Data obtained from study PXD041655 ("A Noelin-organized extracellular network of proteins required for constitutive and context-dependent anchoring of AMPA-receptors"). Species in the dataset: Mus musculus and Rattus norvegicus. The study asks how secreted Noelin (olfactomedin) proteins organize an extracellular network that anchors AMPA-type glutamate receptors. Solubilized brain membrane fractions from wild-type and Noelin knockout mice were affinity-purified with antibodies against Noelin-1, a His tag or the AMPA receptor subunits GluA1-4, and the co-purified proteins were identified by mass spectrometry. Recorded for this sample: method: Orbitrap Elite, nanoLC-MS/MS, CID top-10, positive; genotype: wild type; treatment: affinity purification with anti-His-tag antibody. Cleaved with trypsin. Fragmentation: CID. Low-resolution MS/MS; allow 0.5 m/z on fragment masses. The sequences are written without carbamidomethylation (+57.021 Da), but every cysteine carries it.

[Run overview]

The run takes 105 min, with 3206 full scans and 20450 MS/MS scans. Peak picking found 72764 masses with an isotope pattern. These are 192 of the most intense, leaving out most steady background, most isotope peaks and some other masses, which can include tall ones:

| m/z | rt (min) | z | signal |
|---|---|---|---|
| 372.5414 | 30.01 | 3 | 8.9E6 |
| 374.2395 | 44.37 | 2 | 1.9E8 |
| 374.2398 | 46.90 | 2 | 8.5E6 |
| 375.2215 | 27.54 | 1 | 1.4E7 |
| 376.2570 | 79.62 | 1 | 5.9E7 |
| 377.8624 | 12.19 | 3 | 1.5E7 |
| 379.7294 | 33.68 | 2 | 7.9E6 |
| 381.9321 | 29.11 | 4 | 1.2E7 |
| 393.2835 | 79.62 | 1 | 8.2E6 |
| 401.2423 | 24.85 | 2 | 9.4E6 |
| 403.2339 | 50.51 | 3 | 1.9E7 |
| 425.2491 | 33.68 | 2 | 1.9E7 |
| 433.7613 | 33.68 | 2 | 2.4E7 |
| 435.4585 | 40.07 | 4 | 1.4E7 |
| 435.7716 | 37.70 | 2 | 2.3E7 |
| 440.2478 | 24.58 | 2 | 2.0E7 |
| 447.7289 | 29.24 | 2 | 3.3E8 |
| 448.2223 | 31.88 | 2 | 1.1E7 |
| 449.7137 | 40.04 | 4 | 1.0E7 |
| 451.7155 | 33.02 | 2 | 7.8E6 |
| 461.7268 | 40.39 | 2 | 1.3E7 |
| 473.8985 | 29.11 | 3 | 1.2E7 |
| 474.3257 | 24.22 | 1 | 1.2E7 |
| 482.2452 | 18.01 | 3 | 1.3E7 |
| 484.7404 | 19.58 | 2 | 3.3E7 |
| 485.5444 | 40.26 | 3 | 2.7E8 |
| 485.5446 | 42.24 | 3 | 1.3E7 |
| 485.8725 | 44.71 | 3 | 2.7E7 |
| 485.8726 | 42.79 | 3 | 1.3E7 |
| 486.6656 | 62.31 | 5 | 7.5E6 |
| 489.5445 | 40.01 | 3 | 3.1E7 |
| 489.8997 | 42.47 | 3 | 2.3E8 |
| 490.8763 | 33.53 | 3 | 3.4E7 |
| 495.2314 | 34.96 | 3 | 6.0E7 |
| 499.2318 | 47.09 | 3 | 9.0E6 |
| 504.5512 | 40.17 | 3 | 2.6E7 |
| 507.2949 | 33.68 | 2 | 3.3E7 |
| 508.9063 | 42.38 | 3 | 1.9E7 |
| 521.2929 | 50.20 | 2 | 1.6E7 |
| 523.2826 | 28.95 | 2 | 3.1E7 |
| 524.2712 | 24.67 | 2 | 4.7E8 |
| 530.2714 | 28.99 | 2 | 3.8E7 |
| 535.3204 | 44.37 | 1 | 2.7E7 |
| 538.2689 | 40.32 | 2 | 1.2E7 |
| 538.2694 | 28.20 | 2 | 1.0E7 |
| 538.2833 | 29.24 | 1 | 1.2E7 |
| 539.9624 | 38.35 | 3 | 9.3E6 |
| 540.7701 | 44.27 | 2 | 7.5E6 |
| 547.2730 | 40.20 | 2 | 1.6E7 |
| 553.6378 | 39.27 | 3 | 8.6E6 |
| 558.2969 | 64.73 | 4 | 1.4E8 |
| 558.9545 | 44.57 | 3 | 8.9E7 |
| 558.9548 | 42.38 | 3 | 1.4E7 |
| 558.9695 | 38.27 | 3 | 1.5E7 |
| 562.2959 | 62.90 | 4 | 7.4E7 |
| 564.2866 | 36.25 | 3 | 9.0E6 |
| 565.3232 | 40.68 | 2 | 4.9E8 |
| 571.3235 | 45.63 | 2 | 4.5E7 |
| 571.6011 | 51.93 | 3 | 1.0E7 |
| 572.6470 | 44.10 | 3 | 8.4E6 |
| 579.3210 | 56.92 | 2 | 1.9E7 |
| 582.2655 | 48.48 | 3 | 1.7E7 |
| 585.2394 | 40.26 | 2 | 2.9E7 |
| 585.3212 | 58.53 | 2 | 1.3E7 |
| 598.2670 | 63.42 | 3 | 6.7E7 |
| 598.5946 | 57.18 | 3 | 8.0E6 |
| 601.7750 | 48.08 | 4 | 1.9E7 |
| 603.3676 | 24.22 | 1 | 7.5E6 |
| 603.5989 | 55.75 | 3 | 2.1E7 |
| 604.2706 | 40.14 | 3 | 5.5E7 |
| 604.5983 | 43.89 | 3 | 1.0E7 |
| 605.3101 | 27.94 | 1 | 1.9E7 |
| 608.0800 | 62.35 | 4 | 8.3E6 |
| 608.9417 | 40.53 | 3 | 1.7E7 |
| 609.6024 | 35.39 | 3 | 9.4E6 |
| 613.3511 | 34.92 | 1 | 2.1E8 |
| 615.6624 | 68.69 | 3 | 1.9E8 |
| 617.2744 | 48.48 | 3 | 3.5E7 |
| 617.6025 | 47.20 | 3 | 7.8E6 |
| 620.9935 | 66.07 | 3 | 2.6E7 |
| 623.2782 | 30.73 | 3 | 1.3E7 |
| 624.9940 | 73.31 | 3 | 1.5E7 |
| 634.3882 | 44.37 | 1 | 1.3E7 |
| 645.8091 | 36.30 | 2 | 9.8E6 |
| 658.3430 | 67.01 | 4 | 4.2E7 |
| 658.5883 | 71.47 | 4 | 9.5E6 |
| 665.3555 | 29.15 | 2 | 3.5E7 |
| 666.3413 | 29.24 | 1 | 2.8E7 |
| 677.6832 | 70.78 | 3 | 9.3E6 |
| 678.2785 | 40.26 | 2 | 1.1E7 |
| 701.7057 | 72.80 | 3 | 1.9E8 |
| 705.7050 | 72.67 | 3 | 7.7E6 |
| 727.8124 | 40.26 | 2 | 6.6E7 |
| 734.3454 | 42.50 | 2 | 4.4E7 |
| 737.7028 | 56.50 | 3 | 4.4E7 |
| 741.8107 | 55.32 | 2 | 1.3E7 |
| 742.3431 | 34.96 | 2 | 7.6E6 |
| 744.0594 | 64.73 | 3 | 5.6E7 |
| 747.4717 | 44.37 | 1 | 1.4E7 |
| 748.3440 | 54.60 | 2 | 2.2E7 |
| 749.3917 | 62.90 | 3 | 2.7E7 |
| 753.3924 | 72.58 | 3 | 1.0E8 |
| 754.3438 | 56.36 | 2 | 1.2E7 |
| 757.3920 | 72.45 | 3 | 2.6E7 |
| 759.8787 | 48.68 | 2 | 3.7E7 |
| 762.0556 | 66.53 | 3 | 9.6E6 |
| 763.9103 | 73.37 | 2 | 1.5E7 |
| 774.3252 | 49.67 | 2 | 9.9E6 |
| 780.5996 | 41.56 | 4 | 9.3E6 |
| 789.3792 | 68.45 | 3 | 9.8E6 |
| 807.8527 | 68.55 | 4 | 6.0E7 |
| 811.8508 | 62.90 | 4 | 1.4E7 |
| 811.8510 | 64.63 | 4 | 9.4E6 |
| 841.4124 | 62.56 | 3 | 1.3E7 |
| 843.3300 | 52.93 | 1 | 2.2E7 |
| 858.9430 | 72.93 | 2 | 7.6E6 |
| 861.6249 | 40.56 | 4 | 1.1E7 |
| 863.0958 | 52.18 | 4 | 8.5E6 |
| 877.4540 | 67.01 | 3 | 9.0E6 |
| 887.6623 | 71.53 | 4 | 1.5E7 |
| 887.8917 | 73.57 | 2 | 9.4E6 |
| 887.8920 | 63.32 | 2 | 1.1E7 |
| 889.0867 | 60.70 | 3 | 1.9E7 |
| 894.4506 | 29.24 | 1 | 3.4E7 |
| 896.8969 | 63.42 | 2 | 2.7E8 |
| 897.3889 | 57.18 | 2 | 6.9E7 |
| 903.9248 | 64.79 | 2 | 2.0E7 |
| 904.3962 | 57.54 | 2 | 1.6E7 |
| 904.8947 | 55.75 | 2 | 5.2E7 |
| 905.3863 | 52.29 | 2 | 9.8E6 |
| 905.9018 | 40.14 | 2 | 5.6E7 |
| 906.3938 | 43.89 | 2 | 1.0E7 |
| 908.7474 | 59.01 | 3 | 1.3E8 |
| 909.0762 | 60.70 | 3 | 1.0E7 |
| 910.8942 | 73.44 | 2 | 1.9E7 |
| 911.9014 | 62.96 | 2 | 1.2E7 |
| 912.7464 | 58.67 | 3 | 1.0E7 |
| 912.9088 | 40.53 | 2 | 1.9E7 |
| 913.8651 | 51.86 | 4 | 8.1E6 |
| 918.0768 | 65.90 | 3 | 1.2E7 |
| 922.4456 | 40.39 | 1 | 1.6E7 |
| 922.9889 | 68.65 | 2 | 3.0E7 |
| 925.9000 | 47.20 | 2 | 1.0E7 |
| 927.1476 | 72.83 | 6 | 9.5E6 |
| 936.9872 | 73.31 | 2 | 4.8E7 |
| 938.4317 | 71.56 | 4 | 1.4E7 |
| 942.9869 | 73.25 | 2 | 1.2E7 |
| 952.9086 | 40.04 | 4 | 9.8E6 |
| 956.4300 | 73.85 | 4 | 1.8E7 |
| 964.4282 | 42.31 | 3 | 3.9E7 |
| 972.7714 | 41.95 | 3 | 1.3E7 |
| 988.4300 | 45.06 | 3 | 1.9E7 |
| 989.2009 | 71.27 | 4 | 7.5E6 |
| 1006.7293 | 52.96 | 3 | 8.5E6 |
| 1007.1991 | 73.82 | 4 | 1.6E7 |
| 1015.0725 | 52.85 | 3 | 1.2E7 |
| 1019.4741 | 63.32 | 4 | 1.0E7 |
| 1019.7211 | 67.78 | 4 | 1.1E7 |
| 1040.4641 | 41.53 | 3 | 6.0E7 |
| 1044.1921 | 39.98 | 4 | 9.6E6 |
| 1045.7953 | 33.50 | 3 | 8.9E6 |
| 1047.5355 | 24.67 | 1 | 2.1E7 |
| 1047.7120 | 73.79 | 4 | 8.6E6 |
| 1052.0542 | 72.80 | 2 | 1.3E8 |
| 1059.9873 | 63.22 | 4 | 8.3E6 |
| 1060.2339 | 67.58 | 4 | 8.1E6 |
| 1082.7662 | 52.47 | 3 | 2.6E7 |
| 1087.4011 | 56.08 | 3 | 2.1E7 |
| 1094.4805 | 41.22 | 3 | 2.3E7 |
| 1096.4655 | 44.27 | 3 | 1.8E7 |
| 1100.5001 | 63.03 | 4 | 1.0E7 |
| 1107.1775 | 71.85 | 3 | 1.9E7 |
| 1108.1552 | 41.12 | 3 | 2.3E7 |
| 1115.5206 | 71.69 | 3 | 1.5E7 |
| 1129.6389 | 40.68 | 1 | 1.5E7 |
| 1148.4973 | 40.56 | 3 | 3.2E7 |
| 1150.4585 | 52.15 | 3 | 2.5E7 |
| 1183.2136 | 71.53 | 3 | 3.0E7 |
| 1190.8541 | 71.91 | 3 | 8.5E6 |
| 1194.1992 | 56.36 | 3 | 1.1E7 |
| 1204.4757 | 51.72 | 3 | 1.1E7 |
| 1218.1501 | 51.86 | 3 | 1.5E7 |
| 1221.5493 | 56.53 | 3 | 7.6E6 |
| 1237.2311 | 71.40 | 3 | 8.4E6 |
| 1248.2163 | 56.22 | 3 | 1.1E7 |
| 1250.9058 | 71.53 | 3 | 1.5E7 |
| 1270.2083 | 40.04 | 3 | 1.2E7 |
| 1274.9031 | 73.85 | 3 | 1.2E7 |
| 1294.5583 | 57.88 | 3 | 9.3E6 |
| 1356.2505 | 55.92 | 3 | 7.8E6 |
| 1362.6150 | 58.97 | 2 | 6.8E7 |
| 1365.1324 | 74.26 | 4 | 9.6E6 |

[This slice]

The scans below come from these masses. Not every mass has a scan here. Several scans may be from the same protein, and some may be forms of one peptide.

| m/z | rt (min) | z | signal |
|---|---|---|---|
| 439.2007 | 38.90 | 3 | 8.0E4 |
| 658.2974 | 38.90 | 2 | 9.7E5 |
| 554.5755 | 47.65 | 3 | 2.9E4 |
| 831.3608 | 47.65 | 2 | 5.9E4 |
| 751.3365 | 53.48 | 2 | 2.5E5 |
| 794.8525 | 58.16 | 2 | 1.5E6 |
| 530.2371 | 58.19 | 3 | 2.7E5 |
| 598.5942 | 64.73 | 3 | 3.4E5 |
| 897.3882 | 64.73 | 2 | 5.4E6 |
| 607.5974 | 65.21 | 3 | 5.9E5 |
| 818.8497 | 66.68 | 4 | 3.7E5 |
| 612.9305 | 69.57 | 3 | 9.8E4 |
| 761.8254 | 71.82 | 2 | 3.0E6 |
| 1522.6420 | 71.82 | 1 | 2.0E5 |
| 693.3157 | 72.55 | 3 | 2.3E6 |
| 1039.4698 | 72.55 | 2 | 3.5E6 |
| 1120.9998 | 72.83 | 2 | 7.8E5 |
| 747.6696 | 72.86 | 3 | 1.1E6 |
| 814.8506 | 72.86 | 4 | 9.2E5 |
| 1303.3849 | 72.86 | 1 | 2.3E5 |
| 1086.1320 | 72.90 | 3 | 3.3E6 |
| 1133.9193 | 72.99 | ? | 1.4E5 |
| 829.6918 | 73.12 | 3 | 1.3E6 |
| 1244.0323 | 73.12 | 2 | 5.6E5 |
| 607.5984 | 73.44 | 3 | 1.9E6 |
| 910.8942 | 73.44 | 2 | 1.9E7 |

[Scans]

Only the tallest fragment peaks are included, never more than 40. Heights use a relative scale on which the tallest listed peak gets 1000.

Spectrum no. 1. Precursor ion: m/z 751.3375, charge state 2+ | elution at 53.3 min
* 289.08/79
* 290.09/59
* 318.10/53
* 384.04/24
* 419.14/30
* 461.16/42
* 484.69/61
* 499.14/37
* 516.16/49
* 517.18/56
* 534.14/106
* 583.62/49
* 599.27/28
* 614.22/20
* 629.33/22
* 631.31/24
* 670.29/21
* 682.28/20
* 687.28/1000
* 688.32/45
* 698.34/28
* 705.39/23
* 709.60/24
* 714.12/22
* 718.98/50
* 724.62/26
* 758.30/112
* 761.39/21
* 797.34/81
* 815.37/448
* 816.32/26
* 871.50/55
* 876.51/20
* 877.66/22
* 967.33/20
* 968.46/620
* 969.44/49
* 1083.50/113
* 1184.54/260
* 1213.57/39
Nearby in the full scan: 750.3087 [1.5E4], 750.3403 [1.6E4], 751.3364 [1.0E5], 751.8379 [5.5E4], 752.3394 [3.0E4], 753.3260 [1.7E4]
Best match: WMTDPLAPEGDNR (prob. 0.99)
Matched peaks: 687.28 is y6+, 968.46 is y9+, 815.37 is b7+, 1184.54 is y11+, 1083.50 is y10+, 758.30 is y7+, 534.14 is b4+, 797.34 is b7-H2O+, 289.08 is y2+, 484.69 is y9++, 517.18 is b4-NH3+, 871.50 is y8+, 318.10 is b2+, 516.16 is b4-H2O+, 969.44 is y9+ 13C, 688.32 is y6+ 13C, 461.16 is y4+, 1213.57 is b11+, 419.14 is b3+, 816.32 is b7+ 13C, 631.31 is b5+, 670.29 is y6-NH3+, 614.22 is b5-NH3+

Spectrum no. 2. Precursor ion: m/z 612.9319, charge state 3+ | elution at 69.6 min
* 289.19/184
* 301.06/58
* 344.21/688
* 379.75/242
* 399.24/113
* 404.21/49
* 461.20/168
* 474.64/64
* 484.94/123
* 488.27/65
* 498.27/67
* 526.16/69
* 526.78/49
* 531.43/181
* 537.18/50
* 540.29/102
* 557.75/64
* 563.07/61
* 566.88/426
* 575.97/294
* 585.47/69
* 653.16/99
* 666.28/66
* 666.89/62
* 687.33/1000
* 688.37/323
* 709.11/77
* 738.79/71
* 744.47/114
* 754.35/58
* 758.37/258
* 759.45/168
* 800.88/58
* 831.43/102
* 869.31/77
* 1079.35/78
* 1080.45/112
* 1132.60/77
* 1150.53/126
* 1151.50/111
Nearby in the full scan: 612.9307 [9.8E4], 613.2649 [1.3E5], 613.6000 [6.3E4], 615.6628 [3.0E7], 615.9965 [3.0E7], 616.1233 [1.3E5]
Compared with scan 1, the neutral mass is about 335.11 Da heavier. The peaks in common include that scan's y2+, y4+, y6+, y7+ and y9++. Moved by the same mass: that scan's b2+ to 653.16 (b5+ here), b3+ to 754.35 (b6+ here), b4+ to 869.31 (b7+ here), b7+ to 1150.53 (b10+ here).
Best match: (fo)-FGSWM(ox)TDPLAPEGDNR (prob. 0.85)
Matched peaks: 687.33 is y6+, 344.21 is y6++, 566.88 is b10-H2O++, 688.37 is y6+ 13C, 575.97 is b10++, 758.37 is y7+, 379.75 is y7++, 289.19 is y2+, 531.43 is b9-H2O++, 461.20 is y4+, 1150.53 is b10+, 484.94 is y9++, 1151.50 is b10+ 13C, 540.29 is b9++, 831.43 is y15++, 653.16 is b5+, 1079.35 is b9+, 869.31 is b7+, 666.28 is y12++, 488.27 is b4-H2O+, 474.64 is b8-H2O++, 754.35 is b6+, 404.21 is y3+

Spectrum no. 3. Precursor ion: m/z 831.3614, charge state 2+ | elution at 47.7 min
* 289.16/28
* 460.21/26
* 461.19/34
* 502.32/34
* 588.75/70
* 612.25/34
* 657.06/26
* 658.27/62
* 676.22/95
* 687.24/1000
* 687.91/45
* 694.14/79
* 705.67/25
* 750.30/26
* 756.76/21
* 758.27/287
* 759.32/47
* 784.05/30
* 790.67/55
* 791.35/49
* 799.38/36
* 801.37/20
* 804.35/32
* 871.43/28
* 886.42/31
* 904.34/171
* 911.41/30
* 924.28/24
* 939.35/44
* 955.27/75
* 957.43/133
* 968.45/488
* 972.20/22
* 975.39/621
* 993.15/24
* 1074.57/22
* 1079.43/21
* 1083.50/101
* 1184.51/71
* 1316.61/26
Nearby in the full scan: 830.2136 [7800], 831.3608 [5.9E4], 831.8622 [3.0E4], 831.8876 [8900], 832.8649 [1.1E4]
Relative to scan 1, the neutral mass is about 160.05 Da heavier. Recurring here: that scan's y2+, y4+, y6+, y7+, y8+, y9+, y10+ and y11+. Shifted by that mass: scan 1's b4+ to 694.14 (b6+ here), b5+ to 791.35 (b7+ here), b7+ to 975.39 (b9+ here).
Best match: GSWM(ox)TDPLAPEGDNR (prob. 0.95)
Matched peaks: 687.24 is y6+, 975.39 is b9+, 968.45 is y9+, 758.27 is y7+, 904.34 is b8+, 957.43 is b9-H2O+, 1083.50 is y10+, 676.22 is b6-H2O+, 694.14 is b6+, 1184.51 is y11+, 791.35 is b7+, 461.19 is y4+, 886.42 is b8-H2O+, 871.43 is y8+, 289.16 is y2+, 460.21 is b4-H2O+, 750.30 is y13-H2O++

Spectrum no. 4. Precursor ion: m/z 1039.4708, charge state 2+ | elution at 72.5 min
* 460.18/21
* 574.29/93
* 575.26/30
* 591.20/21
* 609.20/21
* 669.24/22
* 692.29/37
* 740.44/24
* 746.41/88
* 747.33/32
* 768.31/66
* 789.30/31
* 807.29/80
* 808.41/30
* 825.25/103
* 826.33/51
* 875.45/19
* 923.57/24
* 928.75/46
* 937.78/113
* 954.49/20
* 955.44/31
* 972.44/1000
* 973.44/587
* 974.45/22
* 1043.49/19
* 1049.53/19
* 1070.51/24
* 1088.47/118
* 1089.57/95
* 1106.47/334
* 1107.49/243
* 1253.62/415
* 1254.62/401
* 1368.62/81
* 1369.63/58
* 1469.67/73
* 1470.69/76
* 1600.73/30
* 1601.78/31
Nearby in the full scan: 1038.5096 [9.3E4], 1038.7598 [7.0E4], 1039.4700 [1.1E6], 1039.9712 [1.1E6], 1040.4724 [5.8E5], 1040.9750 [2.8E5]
Best match: FGSWMTDPLAPEGDNRVW (prob. 0.99)
Matched peaks: 972.44 is y8+, 973.44 is y8+ 13C, 1253.62 is y11+, 1254.62 is y11+ 13C, 1106.47 is b10+, 1107.49 is b10+ 13C, 1088.47 is b10-H2O+, 937.78 is y16++ or b17++, 825.25 is b7+, 1089.57 is b10-H2O+ 13C, 574.29 is y4+, 746.41 is y6+, 1368.62 is y12+, 807.29 is b7-H2O+, 1470.69 is y13+ 13C, 1469.67 is y13+, 1369.63 is y12+ 13C, 826.33 is b7+ 13C, 692.29 is b6-H2O+, 747.33 is y6+ 13C, 955.44 is y8-NH3+, 575.26 is y4+ 13C, 808.41 is b7-H2O+ 13C, 609.20 is b5+, 591.20 is b5-H2O+, 954.49 is y8-H2O+, 875.45 is y7+, 1043.49 is y9+

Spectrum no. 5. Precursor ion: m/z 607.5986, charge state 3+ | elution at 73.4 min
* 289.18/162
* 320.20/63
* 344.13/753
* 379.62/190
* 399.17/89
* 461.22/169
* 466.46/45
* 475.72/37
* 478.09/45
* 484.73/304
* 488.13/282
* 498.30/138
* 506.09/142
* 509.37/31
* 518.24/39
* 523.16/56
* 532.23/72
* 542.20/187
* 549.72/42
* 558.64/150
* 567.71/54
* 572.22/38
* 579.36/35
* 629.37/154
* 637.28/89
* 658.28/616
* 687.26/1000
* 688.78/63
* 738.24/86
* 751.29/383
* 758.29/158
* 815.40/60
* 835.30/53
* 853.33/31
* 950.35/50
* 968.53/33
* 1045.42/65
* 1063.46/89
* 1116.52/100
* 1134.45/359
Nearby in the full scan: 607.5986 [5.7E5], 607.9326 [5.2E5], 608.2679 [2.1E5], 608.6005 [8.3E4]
Against scan 2, this peptide measures about 16.00 Da lighter. Shared peaks include that scan's y2+, y4+, y6+, y6++, y7+, y7++ and y9++. Moved by the same mass, divided by the ion's charge: that scan's b5+ to 637.28, b6+ to 738.24, b7+ to 853.33, b9+ to 1063.46, b9++ to 532.23.
Best match: (fo)-FGSWMTDPLAPEGDNR (prob. 0.85)
Matched peaks: 687.26 is y6+, 344.13 is y6++, 658.28 is y12++, 751.29 is y13++, 1134.45 is b10+, 484.73 is y9++, 488.13 is b4-H2O+, 379.62 is y7++, 542.20 is y10++, 461.22 is y4+, 289.18 is y2+, 758.29 is y7+, 558.64 is b10-H2O++, 506.09 is b4+, 1116.52 is b10-H2O+, 637.28 is b5+, 1063.46 is b9+, 738.24 is b6+, 532.23 is b9++, 1045.42 is b9-H2O+, 320.20 is b3+, 523.16 is b9-H2O++, 567.71 is b10++, 835.30 is b7-H2O+, 950.35 is b8+, 572.22 is y5-H2O+, 968.53 is y9+, 853.33 is b7+

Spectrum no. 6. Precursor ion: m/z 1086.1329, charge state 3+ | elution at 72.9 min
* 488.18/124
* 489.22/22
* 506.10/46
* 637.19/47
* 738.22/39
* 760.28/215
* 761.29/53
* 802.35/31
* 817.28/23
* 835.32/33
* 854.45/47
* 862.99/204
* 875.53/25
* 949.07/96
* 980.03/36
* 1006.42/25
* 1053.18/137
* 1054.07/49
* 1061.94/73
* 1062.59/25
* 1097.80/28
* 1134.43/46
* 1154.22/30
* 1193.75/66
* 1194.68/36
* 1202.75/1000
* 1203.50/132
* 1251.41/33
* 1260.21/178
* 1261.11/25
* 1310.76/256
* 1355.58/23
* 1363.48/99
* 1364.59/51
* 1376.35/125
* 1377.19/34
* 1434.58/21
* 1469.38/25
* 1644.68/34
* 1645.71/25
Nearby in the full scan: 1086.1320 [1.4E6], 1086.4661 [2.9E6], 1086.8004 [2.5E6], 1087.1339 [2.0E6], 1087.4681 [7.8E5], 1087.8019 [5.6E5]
Compared with scan 5, this peptide measures about 1435.60 Da heavier. Recurring here: that scan's b4+, b5+, b6+ and b10+. Shifted by that mass, divided by the ion's charge: scan 5's y6++ to 1061.94 (y17++ here), y9++ to 1202.75 (y20++ here), y10++ to 1260.21 (y21++ here), y12++ to 1376.35 (y23++ here), y13++ to 1469.38 (y24++ here).
Best match: (fo)-FGSWMTDPLAPEGDNRVWYMDGYHNNR (prob. 0.85)
Matched peaks: 1202.75 is y20++, 1310.76 is y22++, 760.28 is y6+, 862.99 is y13++, 1260.21 is y21++, 1053.18 is y17-H2O++, 1203.50 is a11+, 1376.35 is y23++, 488.18 is b4-H2O+, 949.07 is y15++, 1061.94 is y17++, 761.29 is y6+ 13C, 637.19 is b5+, 506.10 is b4+, 1134.43 is b10+, 738.22 is b6+, 835.32 is b7-H2O+, 1154.22 is y19++, 1469.38 is y24++, 1006.42 is y8+, 1355.58 is y10+, 489.22 is b4-H2O+ 13C

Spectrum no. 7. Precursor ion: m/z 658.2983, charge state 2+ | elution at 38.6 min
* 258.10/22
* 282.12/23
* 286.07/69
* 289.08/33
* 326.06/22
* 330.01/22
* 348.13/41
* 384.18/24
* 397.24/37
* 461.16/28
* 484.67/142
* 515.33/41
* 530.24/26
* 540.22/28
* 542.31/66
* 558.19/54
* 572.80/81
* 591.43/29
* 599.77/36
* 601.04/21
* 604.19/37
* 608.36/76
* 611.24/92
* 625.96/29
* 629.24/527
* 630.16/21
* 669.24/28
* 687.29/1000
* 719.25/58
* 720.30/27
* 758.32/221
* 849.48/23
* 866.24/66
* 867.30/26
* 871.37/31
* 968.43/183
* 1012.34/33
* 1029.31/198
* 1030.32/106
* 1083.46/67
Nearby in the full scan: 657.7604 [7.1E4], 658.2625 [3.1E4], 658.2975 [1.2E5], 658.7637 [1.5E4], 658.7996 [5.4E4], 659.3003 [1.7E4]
Relative to scan 1, the neutral mass is about 186.08 Da lighter. The peaks in common include scan 1's y2+, y4+, y6+, y7+, y8+, y9+, y9++ and y10+. Moved by the same mass: that scan's b4+ to 348.13 (b3+ here), b7+ to 629.24 (b6+ here).
Best match: MTDPLAPEGDNR (prob. 0.99)
Matched peaks: 687.29 is y6+, 629.24 is b6+, 758.32 is y7+, 968.43 is y9+, 484.67 is y9++, 611.24 is b6-H2O+, 1083.46 is y10+, 542.31 is y10++, 558.19 is b5+, 348.13 is b3+, 289.08 is y2+, 871.37 is y8+, 540.22 is b5-H2O+, 461.16 is y4+, 669.24 is y6-H2O+, 530.24 is a5+, 330.01 is b3-H2O+, 630.16 is b6+ 13C

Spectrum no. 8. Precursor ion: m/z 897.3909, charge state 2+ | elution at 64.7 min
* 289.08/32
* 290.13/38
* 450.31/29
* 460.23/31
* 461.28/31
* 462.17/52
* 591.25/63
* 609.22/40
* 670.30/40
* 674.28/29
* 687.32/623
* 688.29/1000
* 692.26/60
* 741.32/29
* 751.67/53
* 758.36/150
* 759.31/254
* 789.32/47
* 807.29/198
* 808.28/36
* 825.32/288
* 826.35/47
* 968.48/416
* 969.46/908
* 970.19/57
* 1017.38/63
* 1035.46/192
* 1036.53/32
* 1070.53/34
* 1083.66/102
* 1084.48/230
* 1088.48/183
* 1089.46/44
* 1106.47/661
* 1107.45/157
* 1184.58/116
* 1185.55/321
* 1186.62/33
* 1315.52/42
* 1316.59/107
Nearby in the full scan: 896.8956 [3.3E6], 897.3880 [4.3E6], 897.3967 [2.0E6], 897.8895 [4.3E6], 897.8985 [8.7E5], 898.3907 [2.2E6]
Compared with scan 4, this peptide measures about 284.16 Da lighter. Shared peaks include scan 4's b5+, b7+ and b10+. Moved by the same mass: that scan's y4+ to 290.13 (y2+ here), y6+ to 462.17 (y4+ here), y8+ to 688.29 (y6+ here), y9+ to 759.31 (y7+ here), y11+ to 969.46 (y9+ here).
Best match: FGSWMTDPLAPEGDN(deam)R (prob. 0.90)
Matched peaks: 688.29 is y6+, 969.46 is y9+, 1106.47 is b10+, 1185.55 is y11+, 825.32 is b7+, 759.31 is y7+, 1084.48 is y10+, 807.29 is b7-H2O+, 1035.46 is b9+, 1088.48 is b10-H2O+, 1107.45 is b10+ 13C, 1316.59 is y12+, 1017.38 is b9-H2O+, 692.26 is b6-H2O+, 462.17 is y4+, 826.35 is b7+ 13C, 1089.46 is b10-H2O+ 13C, 1315.52 is b12-NH3+, 670.30 is y6-H2O+, 609.22 is b5+, 290.13 is y2+, 1186.62 is y11+ 13C, 1036.53 is b9+ 13C, 460.23 is b4-H2O+, 741.32 is y7-H2O+, 450.31 is a4+

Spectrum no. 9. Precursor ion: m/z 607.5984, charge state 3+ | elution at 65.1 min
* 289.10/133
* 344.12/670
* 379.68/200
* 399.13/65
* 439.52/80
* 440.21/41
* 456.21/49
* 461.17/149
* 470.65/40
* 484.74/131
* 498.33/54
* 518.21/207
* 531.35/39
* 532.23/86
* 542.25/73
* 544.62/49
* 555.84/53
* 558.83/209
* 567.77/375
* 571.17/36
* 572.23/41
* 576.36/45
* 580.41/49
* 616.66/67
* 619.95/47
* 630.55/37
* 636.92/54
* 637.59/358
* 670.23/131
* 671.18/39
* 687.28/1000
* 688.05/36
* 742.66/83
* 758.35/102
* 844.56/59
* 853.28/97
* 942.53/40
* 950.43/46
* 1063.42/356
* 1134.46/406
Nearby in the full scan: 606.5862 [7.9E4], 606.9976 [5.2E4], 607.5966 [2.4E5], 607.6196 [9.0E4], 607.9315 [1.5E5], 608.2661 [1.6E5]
The same precursor as scan 5, but 8 min earlier. Shared peaks include that scan's y2+, y4+, y6+, y6++, y7+, y7++, y9++ and y10++.
Best match: (fo)-FGSWMTDPLAPEGDNR (prob. 0.85)
Matched peaks: 687.28 is y6+, 344.12 is y6++, 1134.46 is b10+, 567.77 is b10++, 1063.42 is b9+, 558.83 is b10-H2O++, 379.68 is y7++, 461.17 is y4+, 289.10 is y2+, 670.23 is y6-NH3+, 484.74 is y9++, 758.35 is y7+, 853.28 is b7+, 532.23 is b9++, 742.66 is y13-H2O++ or y13-NH3++, 542.25 is y10++, 572.23 is y5-H2O+, 671.18 is y6-NH3+ 13C

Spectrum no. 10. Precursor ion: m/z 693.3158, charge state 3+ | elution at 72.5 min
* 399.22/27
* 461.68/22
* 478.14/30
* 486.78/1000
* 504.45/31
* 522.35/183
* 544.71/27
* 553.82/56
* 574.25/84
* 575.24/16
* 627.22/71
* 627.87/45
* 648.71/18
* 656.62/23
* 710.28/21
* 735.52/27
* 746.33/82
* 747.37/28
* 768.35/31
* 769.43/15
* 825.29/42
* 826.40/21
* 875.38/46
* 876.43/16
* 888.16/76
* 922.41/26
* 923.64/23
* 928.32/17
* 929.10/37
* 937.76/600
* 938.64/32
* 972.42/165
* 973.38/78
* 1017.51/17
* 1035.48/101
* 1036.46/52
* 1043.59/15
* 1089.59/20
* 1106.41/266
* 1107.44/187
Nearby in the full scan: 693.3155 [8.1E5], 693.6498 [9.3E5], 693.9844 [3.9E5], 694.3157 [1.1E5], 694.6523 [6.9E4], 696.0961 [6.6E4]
The same neutral mass as scan 4, at another charge and at about the same time. Shared peaks include scan 4's b7+, b10+, y4+, y6+, y7+ and y8+.
Best match: FGSWMTDPLAPEGDNRVW (prob. 0.99)
Matched peaks: 486.78 is y8++, 937.76 is y16++ or b17++, 1106.41 is b10+, 1107.44 is b10+ 13C, 522.35 is y9++, 972.42 is y8+, 1035.48 is b9+, 574.25 is y4+, 746.33 is y6+, 973.38 is y8+ 13C, 627.22 is y11++, 553.82 is b10++, 1036.46 is b9+ 13C, 875.38 is y7+, 825.29 is b7+, 478.14 is b4+, 747.37 is y6+ 13C, 544.71 is b10-H2O++, 735.52 is y13++, 922.41 is b8+, 710.28 is b6+, 826.40 is b7+ 13C, 575.24 is y4+ 13C, 876.43 is y7+ 13C

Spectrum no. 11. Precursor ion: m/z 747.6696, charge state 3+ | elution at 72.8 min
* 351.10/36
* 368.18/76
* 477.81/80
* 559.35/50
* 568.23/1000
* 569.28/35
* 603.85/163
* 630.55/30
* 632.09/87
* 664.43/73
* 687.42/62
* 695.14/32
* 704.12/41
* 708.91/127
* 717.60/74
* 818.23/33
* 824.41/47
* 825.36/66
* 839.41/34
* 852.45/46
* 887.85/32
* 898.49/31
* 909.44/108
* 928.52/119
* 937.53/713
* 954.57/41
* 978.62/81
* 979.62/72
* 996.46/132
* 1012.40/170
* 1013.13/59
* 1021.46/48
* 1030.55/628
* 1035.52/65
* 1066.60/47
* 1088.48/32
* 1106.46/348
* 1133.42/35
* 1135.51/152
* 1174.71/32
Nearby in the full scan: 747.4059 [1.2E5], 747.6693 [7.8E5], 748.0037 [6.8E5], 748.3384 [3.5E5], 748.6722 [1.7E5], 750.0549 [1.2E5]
Compared with scan 4, this peptide measures about 163.06 Da heavier. Shared peaks include scan 4's b7+ and b10+. Moved by the same mass: that scan's y6+ to 909.44 (y7+ here), y8+ to 1135.51 (y9+ here).
Best match: FGSWMTDPLAPEGDNRVWY (prob. 0.99)
Matched peaks: 568.23 is y9++, 937.53 is b17++, 1030.55 is b18++, 1106.46 is b10+, 603.85 is y10++, 1135.51 is y9+, 708.91 is y12++, 928.52 is b17-H2O++, 909.44 is y7+, 368.18 is y2+, 825.36 is b7+, 1035.52 is b9+, 559.35 is y9-H2O++, 852.45 is y6+, 1088.48 is b10-H2O+, 887.85 is b16++

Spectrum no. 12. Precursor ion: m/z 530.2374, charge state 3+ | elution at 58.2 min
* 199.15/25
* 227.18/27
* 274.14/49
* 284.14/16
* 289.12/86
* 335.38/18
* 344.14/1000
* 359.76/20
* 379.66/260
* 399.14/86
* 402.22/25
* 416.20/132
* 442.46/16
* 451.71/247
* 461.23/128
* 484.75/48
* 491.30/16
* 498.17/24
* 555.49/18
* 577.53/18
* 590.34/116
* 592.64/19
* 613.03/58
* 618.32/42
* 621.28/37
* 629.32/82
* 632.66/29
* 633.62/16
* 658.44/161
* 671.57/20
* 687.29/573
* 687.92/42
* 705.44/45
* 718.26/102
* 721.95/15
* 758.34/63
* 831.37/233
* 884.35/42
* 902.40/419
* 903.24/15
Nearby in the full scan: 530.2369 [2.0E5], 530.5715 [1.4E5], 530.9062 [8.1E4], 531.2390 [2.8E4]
Compared with scan 1, the neutral mass is about 87.03 Da heavier. Recurring here: scan 1's y2+, y4+, y6+, y7+ and y9++. Shifted by that mass: scan 1's b4+ to 621.28 (b5+ here), b5+ to 718.26 (b6+ here), b7+ to 902.40 (b8+ here).
Best match: SWMTDPLAPEGDNR (prob. 0.99)
Matched peaks: 344.14 is y6++, 687.29 is y6+, 902.40 is b8+, 379.66 is y7++, 451.71 is b8++, 831.37 is b7+, 658.44 is y12++, 416.20 is b7++, 461.23 is y4+, 590.34 is y5+, 718.26 is b6+, 289.12 is y2+, 758.34 is y7+, 274.14 is b2+, 484.75 is y9++, 884.35 is b8-H2O+, 621.28 is b5+, 903.24 is b8+ 13C

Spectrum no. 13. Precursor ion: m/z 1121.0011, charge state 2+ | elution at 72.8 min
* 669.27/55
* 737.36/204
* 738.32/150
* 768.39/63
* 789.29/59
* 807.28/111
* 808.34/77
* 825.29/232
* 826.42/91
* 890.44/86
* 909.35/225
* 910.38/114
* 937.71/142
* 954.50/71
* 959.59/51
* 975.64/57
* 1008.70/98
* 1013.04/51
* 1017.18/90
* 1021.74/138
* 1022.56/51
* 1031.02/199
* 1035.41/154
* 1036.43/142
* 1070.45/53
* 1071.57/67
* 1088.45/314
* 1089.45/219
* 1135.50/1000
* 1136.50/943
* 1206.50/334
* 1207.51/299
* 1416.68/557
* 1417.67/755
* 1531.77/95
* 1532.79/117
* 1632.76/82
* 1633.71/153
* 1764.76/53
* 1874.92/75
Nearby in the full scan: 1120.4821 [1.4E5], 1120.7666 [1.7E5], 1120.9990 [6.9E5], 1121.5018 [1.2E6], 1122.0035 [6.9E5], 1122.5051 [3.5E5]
Same neutral mass as scan 11, in a different charge state and at about the same time. Recurring here: scan 11's b7+, b9+, y7+ and y9+.
Best match: FGSWMTDPLAPEGDNRVWY (prob. 0.99)
Matched peaks: 1135.50 is y9+, 1416.68 is y12+, 1206.50 is y10+, 1088.45 is b10-H2O+, 1207.51 is y10+ 13C, 825.29 is b7+, 909.35 is y7+, 1089.45 is b10-H2O+ 13C, 737.36 is y5+, 1035.41 is b9+, 910.38 is y7+ 13C, 807.28 is b7-H2O+, 1531.77 is y13+, 826.42 is b7+ 13C, 1632.76 is y14+, 975.64 is y16++

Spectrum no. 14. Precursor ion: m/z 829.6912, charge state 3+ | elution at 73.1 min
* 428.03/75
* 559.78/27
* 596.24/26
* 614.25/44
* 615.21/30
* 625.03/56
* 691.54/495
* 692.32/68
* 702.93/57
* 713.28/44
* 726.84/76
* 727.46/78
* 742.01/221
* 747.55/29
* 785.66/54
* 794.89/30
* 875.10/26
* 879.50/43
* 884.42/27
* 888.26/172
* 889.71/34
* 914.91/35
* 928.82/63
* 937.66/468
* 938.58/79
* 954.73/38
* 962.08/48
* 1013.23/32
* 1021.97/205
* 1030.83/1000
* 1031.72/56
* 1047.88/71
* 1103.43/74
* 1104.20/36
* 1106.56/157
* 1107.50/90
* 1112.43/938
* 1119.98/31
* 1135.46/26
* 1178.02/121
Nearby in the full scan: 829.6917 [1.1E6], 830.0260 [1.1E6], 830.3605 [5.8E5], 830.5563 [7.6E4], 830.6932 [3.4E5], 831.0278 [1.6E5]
Relative to scan 11, the neutral mass is about 246.06 Da heavier. The peaks in common include that scan's b10+, b16++, b17++ and b18++. Shifted by that mass, divided by the ion's charge: that scan's y2+ to 614.25 (y4+ here), y9++ to 691.54 (y11++ here), y10++ to 726.84 (y12++ here).
Best match: FGSWMTDPLAPEGDNRVWYMD (prob. 0.90)
Matched peaks: 1030.83 is b18++, 1112.43 is b19++, 691.54 is y11++, 937.66 is b17++, 888.26 is b16++, 1106.56 is b10+, 1178.02 is b20++, 1107.50 is b10+ 13C, 726.84 is y12++, 428.03 is y3+, 614.25 is y4+, 713.28 is y5+, 596.24 is y4-H2O+

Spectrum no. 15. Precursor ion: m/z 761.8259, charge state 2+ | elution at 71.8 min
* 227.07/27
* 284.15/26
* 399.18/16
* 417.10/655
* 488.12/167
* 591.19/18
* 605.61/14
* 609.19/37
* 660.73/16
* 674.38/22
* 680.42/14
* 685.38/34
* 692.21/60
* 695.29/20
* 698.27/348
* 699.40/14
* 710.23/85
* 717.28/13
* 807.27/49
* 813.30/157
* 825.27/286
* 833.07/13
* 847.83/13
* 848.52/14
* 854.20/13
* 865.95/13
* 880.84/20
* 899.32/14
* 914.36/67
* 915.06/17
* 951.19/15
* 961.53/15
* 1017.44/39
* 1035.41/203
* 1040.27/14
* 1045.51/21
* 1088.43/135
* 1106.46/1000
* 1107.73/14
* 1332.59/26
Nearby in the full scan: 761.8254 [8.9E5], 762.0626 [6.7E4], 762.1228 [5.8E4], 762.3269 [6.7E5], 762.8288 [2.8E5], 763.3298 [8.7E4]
Relative to scan 10, the neutral mass is about 555.29 Da lighter. Recurring here: that scan's b6+, b7+, b9+ and b10+. Shifted by that mass: scan 10's y8+ to 417.10 (y4+ here).
Best match: FGSWMTDPLAPEGD (prob. 0.99)
Matched peaks: 1106.46 is b10+, 417.10 is y4+, 698.27 is y7+, 825.27 is b7+, 1035.41 is b9+, 488.12 is y5+, 813.30 is y8+, 1088.43 is b10-H2O+, 710.23 is b6+, 914.36 is y9+, 692.21 is b6-H2O+, 807.27 is b7-H2O+, 1017.44 is b9-H2O+, 609.19 is b5+, 1332.59 is b12+, 1045.51 is y10+, 591.19 is b5-H2O+, 699.40 is y7+ 13C

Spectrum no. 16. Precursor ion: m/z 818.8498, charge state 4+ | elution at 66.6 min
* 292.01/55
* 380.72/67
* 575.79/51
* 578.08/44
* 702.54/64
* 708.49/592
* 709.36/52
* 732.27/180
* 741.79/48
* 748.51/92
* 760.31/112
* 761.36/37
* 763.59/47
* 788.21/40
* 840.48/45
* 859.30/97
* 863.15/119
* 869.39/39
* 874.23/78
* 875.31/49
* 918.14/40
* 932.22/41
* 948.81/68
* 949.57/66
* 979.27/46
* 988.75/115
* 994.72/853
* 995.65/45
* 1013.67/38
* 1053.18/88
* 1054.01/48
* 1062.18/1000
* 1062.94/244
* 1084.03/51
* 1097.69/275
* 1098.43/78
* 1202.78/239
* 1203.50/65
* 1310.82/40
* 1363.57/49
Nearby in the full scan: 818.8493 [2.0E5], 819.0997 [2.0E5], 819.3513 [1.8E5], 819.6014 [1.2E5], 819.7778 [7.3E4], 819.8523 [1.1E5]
Best match: no peptide assigned

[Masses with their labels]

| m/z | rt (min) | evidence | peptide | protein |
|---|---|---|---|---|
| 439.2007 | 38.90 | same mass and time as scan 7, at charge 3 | MTDPLAPEGDNR | Olfm1 |
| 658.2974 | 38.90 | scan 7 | MTDPLAPEGDNR | Olfm1 |
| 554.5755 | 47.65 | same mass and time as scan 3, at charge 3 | GSWM(ox)TDPLAPEGDNR | Olfm1 |
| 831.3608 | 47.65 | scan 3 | GSWM(ox)TDPLAPEGDNR | Olfm1 |
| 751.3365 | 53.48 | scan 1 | WMTDPLAPEGDNR | Olfm1 |
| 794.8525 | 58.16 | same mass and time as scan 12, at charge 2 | SWMTDPLAPEGDNR | Olfm1 |
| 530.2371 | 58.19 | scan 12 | SWMTDPLAPEGDNR | Olfm1 |
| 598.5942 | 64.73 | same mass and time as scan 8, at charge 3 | FGSWMTDPLAPEGDN(deam)R | Olfm1 |
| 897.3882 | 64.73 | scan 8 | FGSWMTDPLAPEGDN(deam)R | Olfm1 |
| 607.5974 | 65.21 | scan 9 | (fo)-FGSWMTDPLAPEGDNR | Olfm1 |
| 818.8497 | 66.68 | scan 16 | no label | - |
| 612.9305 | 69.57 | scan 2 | (fo)-FGSWM(ox)TDPLAPEGDNR | Olfm1 |
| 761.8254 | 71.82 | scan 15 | FGSWMTDPLAPEGD | Olfm1 |
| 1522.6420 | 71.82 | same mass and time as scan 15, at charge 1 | FGSWMTDPLAPEGD | Olfm1 |
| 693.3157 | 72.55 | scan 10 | FGSWMTDPLAPEGDNRVW | Olfm1 |
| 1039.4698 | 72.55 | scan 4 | FGSWMTDPLAPEGDNRVW | Olfm1 |
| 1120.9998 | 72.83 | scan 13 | FGSWMTDPLAPEGDNRVWY | Olfm1 |
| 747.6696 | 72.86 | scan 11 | FGSWMTDPLAPEGDNRVWY | Olfm1 |
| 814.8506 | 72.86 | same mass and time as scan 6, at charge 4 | (fo)-FGSWMTDPLAPEGDNRVWYMDGYHNNR | Olfm1 |
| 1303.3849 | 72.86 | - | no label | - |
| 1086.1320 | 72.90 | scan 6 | (fo)-FGSWMTDPLAPEGDNRVWYMDGYHNNR | Olfm1 |
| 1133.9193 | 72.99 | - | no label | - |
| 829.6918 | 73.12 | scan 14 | FGSWMTDPLAPEGDNRVWYMD | Olfm1 |
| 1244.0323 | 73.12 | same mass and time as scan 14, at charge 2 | FGSWMTDPLAPEGDNRVWYMD | Olfm1 |
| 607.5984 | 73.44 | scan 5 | (fo)-FGSWMTDPLAPEGDNR | Olfm1 |
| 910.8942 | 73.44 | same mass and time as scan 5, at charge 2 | (fo)-FGSWMTDPLAPEGDNR | Olfm1 |

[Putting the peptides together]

- Scans 1, 2, 3, 4, 5, 6, 7, 8, 9, 10, 11, 12, 13, 14 and 15: 10 peptides of Noelin (Olfm1, O88998). These scans cover residues 246-272 of its 485 residues.